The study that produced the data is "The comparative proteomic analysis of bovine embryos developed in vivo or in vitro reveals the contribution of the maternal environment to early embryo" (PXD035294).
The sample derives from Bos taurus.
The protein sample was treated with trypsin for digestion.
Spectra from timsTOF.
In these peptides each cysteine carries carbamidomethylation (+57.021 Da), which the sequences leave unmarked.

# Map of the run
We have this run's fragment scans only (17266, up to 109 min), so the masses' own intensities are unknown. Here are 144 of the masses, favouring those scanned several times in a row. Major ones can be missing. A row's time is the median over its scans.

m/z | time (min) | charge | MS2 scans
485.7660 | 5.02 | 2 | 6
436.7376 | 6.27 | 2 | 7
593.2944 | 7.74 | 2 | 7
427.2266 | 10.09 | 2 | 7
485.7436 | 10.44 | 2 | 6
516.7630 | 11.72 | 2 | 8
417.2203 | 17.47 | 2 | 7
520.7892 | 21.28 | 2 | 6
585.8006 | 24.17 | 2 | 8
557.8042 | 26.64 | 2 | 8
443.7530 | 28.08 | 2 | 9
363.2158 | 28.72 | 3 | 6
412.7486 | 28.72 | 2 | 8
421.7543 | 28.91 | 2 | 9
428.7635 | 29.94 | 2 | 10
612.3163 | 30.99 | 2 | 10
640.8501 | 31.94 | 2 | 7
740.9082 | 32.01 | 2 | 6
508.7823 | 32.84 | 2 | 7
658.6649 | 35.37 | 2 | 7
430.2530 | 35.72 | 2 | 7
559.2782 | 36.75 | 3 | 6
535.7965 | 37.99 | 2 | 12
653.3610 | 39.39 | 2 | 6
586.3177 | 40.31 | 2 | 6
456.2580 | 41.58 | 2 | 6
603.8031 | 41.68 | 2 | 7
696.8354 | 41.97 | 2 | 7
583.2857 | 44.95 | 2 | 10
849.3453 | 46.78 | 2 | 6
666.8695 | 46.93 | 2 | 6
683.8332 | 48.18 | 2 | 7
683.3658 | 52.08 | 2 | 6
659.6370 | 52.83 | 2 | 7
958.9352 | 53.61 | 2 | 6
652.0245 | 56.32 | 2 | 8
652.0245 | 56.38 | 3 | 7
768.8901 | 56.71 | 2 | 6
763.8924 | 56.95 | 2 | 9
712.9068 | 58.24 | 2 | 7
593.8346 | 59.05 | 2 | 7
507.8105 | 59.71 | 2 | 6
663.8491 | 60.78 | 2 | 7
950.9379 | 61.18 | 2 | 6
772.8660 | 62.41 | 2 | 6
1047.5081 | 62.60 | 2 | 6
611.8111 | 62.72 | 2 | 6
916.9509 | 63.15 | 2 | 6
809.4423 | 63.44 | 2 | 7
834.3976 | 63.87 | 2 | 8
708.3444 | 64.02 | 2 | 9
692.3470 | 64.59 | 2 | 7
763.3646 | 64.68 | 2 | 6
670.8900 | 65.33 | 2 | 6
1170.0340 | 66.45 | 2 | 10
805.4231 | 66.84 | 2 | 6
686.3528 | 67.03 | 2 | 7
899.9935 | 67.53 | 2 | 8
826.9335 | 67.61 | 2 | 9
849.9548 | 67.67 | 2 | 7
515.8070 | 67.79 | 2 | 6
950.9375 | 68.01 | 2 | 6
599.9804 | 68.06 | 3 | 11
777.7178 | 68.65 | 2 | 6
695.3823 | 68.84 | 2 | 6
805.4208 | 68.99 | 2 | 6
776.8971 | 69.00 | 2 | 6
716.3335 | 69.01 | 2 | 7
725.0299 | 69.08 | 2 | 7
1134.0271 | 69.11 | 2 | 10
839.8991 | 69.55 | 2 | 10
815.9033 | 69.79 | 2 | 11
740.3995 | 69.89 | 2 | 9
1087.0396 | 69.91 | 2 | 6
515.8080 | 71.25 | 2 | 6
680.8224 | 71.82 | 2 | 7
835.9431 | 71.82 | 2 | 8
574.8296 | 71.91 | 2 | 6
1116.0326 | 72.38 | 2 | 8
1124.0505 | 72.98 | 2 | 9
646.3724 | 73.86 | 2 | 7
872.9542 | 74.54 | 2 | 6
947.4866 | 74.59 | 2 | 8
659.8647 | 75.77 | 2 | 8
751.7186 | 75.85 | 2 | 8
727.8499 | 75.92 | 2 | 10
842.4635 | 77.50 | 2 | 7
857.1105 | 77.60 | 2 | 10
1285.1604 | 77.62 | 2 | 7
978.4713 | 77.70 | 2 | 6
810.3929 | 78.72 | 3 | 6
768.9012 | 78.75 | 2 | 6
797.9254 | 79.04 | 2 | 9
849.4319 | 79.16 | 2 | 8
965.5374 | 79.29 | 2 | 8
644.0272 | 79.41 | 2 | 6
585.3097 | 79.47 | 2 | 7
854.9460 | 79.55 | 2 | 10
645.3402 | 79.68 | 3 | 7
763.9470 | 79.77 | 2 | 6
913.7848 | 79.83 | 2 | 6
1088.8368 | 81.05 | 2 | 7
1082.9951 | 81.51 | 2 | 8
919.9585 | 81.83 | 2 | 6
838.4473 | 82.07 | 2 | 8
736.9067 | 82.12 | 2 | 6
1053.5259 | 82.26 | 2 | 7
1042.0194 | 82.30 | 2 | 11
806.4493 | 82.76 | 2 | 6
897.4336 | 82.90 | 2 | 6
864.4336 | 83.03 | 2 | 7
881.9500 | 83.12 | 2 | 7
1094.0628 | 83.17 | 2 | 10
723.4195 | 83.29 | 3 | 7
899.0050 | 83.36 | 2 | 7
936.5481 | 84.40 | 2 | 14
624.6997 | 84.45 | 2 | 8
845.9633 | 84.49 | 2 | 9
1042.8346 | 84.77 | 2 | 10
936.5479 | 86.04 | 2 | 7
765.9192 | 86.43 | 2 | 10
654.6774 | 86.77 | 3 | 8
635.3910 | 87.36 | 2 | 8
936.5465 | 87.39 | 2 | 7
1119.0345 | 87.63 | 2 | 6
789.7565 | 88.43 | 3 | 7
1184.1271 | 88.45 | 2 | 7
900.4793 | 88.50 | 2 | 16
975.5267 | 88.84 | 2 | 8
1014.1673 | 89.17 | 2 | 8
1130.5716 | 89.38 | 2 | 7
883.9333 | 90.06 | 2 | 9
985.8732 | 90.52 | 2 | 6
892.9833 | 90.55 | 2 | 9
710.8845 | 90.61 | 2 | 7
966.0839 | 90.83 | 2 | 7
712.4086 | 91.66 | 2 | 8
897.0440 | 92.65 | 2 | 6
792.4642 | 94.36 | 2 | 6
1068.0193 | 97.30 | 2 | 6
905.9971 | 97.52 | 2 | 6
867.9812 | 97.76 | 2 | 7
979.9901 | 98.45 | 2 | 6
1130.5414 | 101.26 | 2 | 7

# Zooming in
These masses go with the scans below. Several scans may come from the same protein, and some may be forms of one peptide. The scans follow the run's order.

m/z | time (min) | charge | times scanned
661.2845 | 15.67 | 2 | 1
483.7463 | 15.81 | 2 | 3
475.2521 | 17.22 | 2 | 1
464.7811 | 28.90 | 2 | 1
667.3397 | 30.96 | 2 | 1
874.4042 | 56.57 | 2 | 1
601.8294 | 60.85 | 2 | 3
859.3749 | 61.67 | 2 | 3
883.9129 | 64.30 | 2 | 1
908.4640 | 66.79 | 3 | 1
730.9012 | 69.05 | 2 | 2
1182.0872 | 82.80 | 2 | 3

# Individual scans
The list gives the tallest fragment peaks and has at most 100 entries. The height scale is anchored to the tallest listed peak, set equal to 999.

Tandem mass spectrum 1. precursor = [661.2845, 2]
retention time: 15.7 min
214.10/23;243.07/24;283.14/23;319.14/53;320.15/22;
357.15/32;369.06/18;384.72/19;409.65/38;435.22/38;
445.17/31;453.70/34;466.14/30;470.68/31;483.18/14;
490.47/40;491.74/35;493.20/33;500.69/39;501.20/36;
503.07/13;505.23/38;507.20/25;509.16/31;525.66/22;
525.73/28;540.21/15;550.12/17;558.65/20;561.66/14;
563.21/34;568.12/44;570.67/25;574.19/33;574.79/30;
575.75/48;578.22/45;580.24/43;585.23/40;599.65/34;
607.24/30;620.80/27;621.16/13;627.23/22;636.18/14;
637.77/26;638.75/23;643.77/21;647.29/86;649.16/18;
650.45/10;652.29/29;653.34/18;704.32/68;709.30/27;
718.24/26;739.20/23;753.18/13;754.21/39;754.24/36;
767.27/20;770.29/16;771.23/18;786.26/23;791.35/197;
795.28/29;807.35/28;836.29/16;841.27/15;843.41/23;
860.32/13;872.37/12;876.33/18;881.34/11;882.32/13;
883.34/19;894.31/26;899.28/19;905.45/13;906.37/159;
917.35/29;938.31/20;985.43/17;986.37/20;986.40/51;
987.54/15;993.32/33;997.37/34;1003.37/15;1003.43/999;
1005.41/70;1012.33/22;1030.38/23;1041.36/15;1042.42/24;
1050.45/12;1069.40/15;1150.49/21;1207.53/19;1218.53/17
Ranking:
1) NGFPDSGPDSNSK (high)
Assigned peaks: 319.14 [b3], 435.22 [y4], 445.17 [y9-NH3²⁺], 453.70 [y9²⁺], 501.20 [PDSNS internal], 575.75 [y11²⁺], 647.29 [y6], 652.29 [precursor-H2O²⁺], 704.32 [y7], 791.35 [y8], 906.37 [y9], 985.43 [y10-H2O], 986.40 [y10-NH3], 1003.43 [y10], 1150.49 [y11], 1207.53 [y12]

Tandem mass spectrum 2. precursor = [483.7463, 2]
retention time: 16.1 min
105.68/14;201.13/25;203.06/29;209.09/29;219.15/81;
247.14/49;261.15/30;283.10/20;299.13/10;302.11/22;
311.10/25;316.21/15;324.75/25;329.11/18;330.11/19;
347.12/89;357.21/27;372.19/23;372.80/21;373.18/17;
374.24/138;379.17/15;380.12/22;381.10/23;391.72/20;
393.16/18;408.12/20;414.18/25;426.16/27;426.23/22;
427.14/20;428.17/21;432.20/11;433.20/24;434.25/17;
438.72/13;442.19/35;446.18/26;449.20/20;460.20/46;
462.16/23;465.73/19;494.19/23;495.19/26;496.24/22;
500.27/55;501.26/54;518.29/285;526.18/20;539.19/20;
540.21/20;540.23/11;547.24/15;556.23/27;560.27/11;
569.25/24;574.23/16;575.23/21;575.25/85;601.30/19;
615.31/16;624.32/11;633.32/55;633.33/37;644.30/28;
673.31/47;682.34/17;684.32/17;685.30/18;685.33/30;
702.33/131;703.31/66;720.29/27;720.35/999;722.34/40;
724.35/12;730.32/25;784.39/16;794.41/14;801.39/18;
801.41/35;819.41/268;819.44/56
Ranking:
1) FVSDGSINK (high)
Assigned peaks: 203.06 [SD internal], 219.15 [a2], 247.14 [b2], 261.15 [y2], 357.21 [y3-NH3], 372.19 [GSIN internal], 374.24 [y3], 449.20 [b4], 500.27 [y5-H2O], 501.26 [y5-NH3], 518.29 [y5], 575.25 [b6-H2O], 615.31 [y6-H2O], 633.32 [y6], 702.33 [y7-H2O], 703.31 [y7-NH3], 720.35 [y7], 801.41 [y8-H2O], 819.41 [y8]

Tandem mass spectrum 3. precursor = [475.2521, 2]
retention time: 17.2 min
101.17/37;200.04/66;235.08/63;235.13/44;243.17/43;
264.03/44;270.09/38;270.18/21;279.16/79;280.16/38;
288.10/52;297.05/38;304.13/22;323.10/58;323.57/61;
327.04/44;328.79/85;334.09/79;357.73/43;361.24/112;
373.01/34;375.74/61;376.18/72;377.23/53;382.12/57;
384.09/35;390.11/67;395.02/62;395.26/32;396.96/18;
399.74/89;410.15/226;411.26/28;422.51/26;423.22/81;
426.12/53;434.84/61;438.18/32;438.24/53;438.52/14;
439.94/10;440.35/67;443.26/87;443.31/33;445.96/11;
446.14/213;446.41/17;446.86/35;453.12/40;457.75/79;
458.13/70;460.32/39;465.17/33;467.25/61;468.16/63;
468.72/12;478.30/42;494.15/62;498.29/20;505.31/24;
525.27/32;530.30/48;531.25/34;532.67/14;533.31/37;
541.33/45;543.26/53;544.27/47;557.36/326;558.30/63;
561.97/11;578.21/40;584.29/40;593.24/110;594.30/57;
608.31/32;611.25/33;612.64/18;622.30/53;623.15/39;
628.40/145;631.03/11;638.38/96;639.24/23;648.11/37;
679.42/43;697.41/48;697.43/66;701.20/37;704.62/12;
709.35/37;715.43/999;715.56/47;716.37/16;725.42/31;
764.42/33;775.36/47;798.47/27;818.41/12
Ranking:
1) SM[Oxidation]SAPVTLK (fairly high)
Assigned peaks: 235.08 [b2], 243.17 [y2-NH3], 270.18 [y5-H2O²⁺], 411.26 [PVTL internal], 443.26 [precursor-CH4SO²⁺], 460.32 [y4], 525.27 [b6-CH4SO], 557.36 [y5], 628.40 [y6], 697.43 [y7-H2O], 715.43 [y7], 798.47 [y8-CH4SO]

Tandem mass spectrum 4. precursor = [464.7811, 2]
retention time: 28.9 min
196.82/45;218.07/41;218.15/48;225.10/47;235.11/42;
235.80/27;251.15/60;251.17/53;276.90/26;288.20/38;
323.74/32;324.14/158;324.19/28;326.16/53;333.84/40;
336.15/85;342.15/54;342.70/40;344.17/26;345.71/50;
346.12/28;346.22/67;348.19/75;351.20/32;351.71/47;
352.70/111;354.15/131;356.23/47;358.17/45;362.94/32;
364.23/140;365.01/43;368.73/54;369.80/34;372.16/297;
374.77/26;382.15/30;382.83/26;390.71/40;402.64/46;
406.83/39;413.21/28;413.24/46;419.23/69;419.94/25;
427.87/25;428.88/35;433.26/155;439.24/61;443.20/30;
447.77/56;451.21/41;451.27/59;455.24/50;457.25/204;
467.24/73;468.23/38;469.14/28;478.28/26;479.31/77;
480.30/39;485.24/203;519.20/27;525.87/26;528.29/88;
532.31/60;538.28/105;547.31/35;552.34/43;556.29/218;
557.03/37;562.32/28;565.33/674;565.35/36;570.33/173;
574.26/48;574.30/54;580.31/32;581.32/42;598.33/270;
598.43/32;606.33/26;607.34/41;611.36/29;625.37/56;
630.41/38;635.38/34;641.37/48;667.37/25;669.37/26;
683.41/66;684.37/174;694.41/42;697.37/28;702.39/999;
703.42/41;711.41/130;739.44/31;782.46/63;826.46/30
Ranking:
1) LLHSFLAK (high)
Assigned peaks: 218.15 [y2], 346.22 [b3-H2O], 354.15 [HSF-H2O internal], 364.23 [b3], 372.16 [HSF internal], 419.23 [SFLA internal], 433.26 [b4-H2O], 451.27 [b4], 565.33 [y5], 570.33 [a5], 598.33 [b5], 684.37 [y6-H2O], 702.39 [y6], 711.41 [b6]

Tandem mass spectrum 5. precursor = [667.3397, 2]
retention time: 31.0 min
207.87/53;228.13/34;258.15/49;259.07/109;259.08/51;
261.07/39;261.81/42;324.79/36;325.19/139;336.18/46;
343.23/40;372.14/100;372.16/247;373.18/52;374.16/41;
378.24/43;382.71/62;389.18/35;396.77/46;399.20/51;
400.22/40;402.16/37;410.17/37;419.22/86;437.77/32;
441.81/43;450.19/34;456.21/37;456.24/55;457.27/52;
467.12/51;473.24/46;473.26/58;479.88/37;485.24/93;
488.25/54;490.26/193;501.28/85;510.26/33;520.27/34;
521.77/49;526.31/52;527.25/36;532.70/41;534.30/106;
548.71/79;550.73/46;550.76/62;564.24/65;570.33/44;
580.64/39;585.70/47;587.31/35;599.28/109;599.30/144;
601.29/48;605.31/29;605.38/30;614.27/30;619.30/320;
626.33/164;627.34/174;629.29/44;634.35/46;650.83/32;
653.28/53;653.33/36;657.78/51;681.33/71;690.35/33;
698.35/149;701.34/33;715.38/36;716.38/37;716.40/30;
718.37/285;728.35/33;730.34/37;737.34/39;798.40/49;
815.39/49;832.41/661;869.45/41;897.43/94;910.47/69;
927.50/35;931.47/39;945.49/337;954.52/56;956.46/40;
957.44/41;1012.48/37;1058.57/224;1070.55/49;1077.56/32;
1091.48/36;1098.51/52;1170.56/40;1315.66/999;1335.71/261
Ranking:
1) QM[Oxidation]LLNVEANSAK (high)
Assigned peaks: 259.07 [b2-NH3], 325.19 [b3-CH4SO], 372.16 [b3-NH3], 389.18 [b3], 419.22 [y4], 456.24 [LNVE internal], 473.24 [y5-NH3], 473.26 [y9²⁺], 485.24 [b4-NH3], 490.26 [y5], 599.28 [b5-NH3], 601.29 [y6-H2O], 619.30 [y6], 698.35 [b6-NH3], 701.34 [y7-NH3], 715.38 [b6], 718.37 [y7], 815.39 [y8-NH3], 832.41 [y8], 897.43 [b8-H2O], 927.50 [y9-H2O], 945.49 [y9], 1012.48 [b9-NH3], 1058.57 [y10], 1098.51 [b10-H2O], 1170.56 [b11-NH3]

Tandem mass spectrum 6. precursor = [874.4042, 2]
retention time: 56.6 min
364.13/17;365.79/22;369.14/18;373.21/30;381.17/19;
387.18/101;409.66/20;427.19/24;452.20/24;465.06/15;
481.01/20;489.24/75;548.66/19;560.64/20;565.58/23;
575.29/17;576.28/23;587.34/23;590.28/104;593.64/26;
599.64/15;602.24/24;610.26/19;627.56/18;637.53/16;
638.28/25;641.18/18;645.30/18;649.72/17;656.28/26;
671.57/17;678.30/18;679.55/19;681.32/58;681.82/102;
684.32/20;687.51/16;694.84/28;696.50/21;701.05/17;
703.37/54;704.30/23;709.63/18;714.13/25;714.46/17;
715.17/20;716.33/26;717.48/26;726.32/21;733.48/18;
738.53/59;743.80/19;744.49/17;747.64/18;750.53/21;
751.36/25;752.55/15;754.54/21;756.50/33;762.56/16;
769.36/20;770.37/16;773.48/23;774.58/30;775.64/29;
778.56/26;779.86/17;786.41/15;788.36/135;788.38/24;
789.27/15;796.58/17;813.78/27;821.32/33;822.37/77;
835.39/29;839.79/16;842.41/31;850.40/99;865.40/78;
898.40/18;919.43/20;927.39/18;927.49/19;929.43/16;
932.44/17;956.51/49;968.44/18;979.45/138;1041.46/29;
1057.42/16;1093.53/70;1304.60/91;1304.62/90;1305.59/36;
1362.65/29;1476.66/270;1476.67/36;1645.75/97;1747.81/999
Ranking:
1) TAVDGPDLEM[Oxidation]LTGQER (high)
Assigned peaks: 387.18 [b4], 489.24 [y4], 590.28 [y5], 638.28 [b7-H2O], 656.28 [b7], 681.32 [y12²⁺], 703.37 [y6], 751.36 [b8-H2O], 769.36 [b8], 779.86 [y14-NH3²⁺], 788.38 [y14²⁺], 850.40 [y7], 865.40 [precursor-H2O²⁺], 898.40 [b9], 979.45 [y8], 1304.62 [y11], 1476.67 [y13], 1747.81 [precursor]

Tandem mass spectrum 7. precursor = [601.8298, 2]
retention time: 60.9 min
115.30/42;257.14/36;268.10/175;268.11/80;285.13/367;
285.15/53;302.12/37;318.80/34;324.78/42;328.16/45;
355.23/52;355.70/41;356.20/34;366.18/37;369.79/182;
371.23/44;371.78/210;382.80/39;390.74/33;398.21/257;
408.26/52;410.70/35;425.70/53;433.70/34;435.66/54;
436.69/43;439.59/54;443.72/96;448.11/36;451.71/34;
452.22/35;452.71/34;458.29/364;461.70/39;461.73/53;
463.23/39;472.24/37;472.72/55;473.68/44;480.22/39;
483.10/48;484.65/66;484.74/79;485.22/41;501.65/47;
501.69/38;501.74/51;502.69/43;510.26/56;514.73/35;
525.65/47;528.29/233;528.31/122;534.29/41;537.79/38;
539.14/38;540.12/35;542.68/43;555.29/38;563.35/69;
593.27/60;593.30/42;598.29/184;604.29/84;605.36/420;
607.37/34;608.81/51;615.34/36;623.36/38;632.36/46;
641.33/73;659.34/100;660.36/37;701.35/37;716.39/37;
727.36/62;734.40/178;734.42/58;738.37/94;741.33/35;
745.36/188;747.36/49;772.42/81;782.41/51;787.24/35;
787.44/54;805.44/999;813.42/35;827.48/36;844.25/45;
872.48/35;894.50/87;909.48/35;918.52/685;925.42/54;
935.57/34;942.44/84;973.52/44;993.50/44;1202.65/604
Ranking:
1) FHIAEFPTLK (high)
Assigned peaks: 257.14 [a2], 285.13 [b2], 398.21 [b3], 458.29 [y4], 463.23 [b8-H2O²⁺], 472.24 [b8²⁺], 528.29 [y9²⁺], 593.30 [precursor-NH3²⁺], 598.29 [b5], 605.36 [y5], 716.39 [y6-H2O], 727.36 [b6-H2O], 734.40 [y6], 745.36 [b6], 787.44 [y7-H2O], 805.44 [y7], 918.52 [y8], 1202.65 [precursor]

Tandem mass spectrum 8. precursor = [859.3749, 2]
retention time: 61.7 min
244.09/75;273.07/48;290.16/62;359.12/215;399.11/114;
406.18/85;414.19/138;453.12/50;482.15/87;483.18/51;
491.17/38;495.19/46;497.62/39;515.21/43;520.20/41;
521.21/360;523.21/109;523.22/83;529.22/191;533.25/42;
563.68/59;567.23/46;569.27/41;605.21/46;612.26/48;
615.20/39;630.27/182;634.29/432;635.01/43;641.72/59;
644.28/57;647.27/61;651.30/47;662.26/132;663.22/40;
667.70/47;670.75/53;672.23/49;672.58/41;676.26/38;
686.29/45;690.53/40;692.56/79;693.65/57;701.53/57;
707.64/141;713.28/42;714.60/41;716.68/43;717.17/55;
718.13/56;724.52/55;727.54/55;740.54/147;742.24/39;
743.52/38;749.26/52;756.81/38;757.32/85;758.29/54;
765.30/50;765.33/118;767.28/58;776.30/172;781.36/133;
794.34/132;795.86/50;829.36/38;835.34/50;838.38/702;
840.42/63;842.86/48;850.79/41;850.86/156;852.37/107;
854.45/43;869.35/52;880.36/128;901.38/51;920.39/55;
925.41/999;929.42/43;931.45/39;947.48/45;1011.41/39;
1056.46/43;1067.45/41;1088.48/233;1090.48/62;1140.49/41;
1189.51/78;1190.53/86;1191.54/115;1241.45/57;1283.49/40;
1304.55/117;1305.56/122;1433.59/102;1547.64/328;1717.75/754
Ranking:
1) GINEDTYSGFLDCAR (high)
Assigned peaks: 244.09 [NE internal], 359.12 [NED internal], 406.18 [y3], 414.19 [b4], 521.21 [y4], 529.22 [b5], 612.26 [b6-H2O], 630.27 [b6], 634.29 [y5], 776.30 [b7-NH3], 781.36 [y6], 838.38 [y7], 850.86 [precursor-NH3²⁺], 852.37 [a8], 880.36 [b8], 925.41 [y8], 1088.48 [y9], 1189.51 [y10], 1304.55 [y11], 1305.56 [y11 13C], 1433.59 [y12], 1547.64 [y13]

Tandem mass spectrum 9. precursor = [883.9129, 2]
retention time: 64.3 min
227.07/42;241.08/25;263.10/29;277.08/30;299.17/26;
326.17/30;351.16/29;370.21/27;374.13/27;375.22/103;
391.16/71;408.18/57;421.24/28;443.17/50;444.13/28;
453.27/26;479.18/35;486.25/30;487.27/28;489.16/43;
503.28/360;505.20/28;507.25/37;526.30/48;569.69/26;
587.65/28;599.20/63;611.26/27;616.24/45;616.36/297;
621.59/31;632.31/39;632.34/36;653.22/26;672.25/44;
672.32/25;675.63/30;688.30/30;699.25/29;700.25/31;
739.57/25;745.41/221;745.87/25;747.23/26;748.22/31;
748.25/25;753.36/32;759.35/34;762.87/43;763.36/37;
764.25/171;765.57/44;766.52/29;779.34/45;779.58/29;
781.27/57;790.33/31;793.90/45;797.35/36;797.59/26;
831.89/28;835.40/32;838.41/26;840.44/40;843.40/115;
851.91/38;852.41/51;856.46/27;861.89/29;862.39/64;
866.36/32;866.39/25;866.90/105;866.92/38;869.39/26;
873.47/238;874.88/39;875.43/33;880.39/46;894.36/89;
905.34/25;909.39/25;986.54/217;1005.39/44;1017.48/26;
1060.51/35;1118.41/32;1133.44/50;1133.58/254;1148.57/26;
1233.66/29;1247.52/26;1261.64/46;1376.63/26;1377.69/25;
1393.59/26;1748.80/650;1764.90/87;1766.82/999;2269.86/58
Ranking:
1) QDFDQM[Oxidation]LQEIQEVK (high)
Assigned peaks: 227.07 [b2-NH3], 374.13 [b3-NH3], 375.22 [y3], 391.16 [b3], 486.25 [y4-NH3], 489.16 [b4-NH3], 503.28 [y4], 616.24 [b5-H2O], 616.36 [y5], 745.41 [y6], 753.36 [y12-H2O²⁺], 764.25 [b6-NH3], 781.27 [b6], 873.47 [y7], 894.36 [b7], 986.54 [y8], 1005.39 [b8-NH3], 1133.44 [b9-H2O], 1133.58 [y9], 1247.52 [b10-NH3], 1261.64 [y10], 1766.82 [precursor]

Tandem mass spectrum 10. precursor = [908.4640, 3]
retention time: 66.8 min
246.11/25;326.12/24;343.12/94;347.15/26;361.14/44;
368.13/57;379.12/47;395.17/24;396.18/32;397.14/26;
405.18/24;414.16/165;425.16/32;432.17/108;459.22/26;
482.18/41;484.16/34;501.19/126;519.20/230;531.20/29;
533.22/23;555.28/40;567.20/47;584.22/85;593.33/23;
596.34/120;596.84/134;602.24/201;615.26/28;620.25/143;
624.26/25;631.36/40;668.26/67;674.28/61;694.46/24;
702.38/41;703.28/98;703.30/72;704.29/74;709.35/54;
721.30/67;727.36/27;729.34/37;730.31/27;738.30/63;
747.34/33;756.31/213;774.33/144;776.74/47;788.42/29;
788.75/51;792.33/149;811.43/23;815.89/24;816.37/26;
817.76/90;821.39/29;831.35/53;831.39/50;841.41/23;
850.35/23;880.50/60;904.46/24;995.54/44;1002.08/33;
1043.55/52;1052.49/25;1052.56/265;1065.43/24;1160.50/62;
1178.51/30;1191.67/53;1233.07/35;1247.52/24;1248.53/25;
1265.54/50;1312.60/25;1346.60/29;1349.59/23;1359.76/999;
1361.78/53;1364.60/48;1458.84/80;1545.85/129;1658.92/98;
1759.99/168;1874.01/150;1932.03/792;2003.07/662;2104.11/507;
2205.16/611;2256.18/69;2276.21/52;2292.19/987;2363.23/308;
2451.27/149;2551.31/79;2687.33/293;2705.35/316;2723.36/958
Ranking:
1) GDTSASTTAGDTLSVPAPVVQHEELIK (high)
Assigned peaks: 246.11 [a3], 343.12 [b4-H2O], 347.15 [TSAS internal], 361.14 [b4], 395.17 [QHE internal], 414.16 [b5-H2O], 432.17 [b5], 501.19 [b6-H2O], 519.20 [b6], 596.34 [y10²⁺], 596.84 [y10²⁺ 13C], 602.24 [b7-H2O], 620.25 [b7], 631.36 [y5], 703.28 [b8-H2O], 721.30 [b8], 774.33 [b9-H2O], 792.33 [b9], 831.35 [b10-H2O], 880.50 [y16²⁺], 995.54 [y8], 1043.55 [y20-H2O²⁺], 1052.56 [y20²⁺], 1065.43 [b12], 1160.50 [b13-H2O], 1178.51 [b13], 1191.67 [y10], 1247.52 [b14-H2O], 1248.53 [b14-H2O 13C], 1265.54 [b14], 1346.60 [b15-H2O], 1359.76 [y12], 1364.60 [b15], 1545.85 [y14], 1658.92 [y15], 1759.99 [y16], 1932.03 [y18], 2003.07 [y19], 2104.11 [y20], 2205.16 [y21], 2292.19 [y22], 2363.23 [y23], 2551.31 [y25], 2723.36 [precursor]

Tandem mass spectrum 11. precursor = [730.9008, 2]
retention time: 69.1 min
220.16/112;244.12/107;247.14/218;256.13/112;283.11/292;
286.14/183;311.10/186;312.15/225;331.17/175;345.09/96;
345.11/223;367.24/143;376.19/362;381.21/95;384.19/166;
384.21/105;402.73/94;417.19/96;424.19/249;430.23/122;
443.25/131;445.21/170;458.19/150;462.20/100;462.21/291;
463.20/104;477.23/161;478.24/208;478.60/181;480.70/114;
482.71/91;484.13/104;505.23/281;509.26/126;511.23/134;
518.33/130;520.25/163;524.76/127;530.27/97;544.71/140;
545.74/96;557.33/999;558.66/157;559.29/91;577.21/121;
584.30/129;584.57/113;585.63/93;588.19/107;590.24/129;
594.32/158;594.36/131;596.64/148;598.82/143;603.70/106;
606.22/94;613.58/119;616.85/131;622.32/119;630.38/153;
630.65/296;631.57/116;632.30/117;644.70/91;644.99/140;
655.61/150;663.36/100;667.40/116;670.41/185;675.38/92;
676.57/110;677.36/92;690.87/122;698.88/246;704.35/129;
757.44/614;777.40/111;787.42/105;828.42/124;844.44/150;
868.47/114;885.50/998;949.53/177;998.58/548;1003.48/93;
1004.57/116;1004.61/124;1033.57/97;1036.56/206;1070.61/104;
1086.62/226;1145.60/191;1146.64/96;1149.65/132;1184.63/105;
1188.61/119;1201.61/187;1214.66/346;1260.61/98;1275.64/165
Ranking:
1) FVESIQSIPEALK (high)
Assigned peaks: 247.14 [b2], 376.19 [b3], 443.25 [y8²⁺], 445.21 [b4-H2O], 557.33 [y5], 598.82 [y11-H2O²⁺], 670.41 [y6], 704.35 [b6], 757.44 [y7], 868.47 [y8-NH3], 885.50 [y8], 998.58 [y9], 1201.61 [b11], 1214.66 [y11]
Probable second peptide in the scan: M[Oxidation]YLSGYGVELAIK, 2+, precursor 730.38. Ions: 311.10 [b2], 424.19 [b3], 949.53 [y9], 1036.56 [y10], 1149.65 [y11]

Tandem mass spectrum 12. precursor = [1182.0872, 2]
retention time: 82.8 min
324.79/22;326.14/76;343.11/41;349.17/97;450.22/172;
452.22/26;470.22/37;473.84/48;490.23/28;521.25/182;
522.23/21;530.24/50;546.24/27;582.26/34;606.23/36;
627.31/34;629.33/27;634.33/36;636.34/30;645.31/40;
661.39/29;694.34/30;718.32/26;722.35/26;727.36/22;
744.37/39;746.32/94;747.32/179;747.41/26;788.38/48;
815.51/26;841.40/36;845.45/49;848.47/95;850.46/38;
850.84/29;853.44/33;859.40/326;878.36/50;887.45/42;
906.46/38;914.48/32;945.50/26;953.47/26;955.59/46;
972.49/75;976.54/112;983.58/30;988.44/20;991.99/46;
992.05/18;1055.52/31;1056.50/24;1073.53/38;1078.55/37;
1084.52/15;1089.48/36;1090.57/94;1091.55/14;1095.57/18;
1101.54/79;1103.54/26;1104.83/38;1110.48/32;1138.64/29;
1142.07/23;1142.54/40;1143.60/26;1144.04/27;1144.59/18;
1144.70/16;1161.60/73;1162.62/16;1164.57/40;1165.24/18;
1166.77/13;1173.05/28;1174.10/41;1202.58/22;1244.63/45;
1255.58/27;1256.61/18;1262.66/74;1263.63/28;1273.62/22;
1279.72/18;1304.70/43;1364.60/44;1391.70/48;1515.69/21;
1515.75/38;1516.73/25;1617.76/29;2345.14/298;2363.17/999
Ranking:
1) ALESSEELLETANQTLLATDSK (high)
Assigned peaks: 349.17 [y3], 450.22 [y4], 470.22 [b5-H2O], 521.25 [y5], 634.33 [y6], 718.32 [a7], 744.37 [y14-NH3²⁺], 746.32 [b7], 747.41 [y7], 841.40 [b8-H2O], 848.47 [y8], 859.40 [b8], 972.49 [b9], 976.54 [y9], 1073.53 [y10-NH3], 1090.57 [y10], 1101.54 [b10], 1143.60 [y11-H2O], 1144.59 [y11-NH3], 1161.60 [y11], 1202.58 [b11], 1244.63 [y12-H2O], 1262.66 [y12], 1273.62 [b12], 1391.70 [y13], 1515.69 [b14], 2363.17 [precursor]

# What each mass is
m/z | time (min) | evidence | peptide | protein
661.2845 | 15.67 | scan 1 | NGFPDSGPDSNSK | DDX21
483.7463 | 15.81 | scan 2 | FVSDGSINK | TLL2
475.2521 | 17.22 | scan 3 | SM[Oxidation]SAPVTLK | ACOT9
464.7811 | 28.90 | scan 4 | LLHSFLAK | ACOT9
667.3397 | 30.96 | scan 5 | QM[Oxidation]LLNVEANSAK | FSD1
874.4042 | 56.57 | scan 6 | TAVDGPDLEM[Oxidation]LTGQER | FKBP8
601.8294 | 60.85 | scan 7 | FHIAEFPTLK | PDIA5
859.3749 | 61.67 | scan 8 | GINEDTYSGFLDCAR | SLC25A22
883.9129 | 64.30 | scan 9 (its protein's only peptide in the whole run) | QDFDQM[Oxidation]LQEIQEVK | SLC30A9 (rests on one peptide)
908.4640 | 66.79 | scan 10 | GDTSASTTAGDTLSVPAPVVQHEELIK | IMMT
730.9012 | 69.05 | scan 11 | FVESIQSIPEALK | RMND1
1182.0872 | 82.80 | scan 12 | ALESSEELLETANQTLLATDSK | FSD1

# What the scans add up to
- Scans 3 and 4: 2 peptides of Acyl-coenzyme A thioesterase 9, mitochondrial (ACOT9, Q3SWX2). These scans cover residues 64-71 and 422-430 of its 437 residues.
- Scans 5 and 12: 2 peptides of Fibronectin type III and SPRY domain-containing protein 1 (FSD1, Q05B84). These scans cover residues 31-42 and 90-111 of its 496 residues.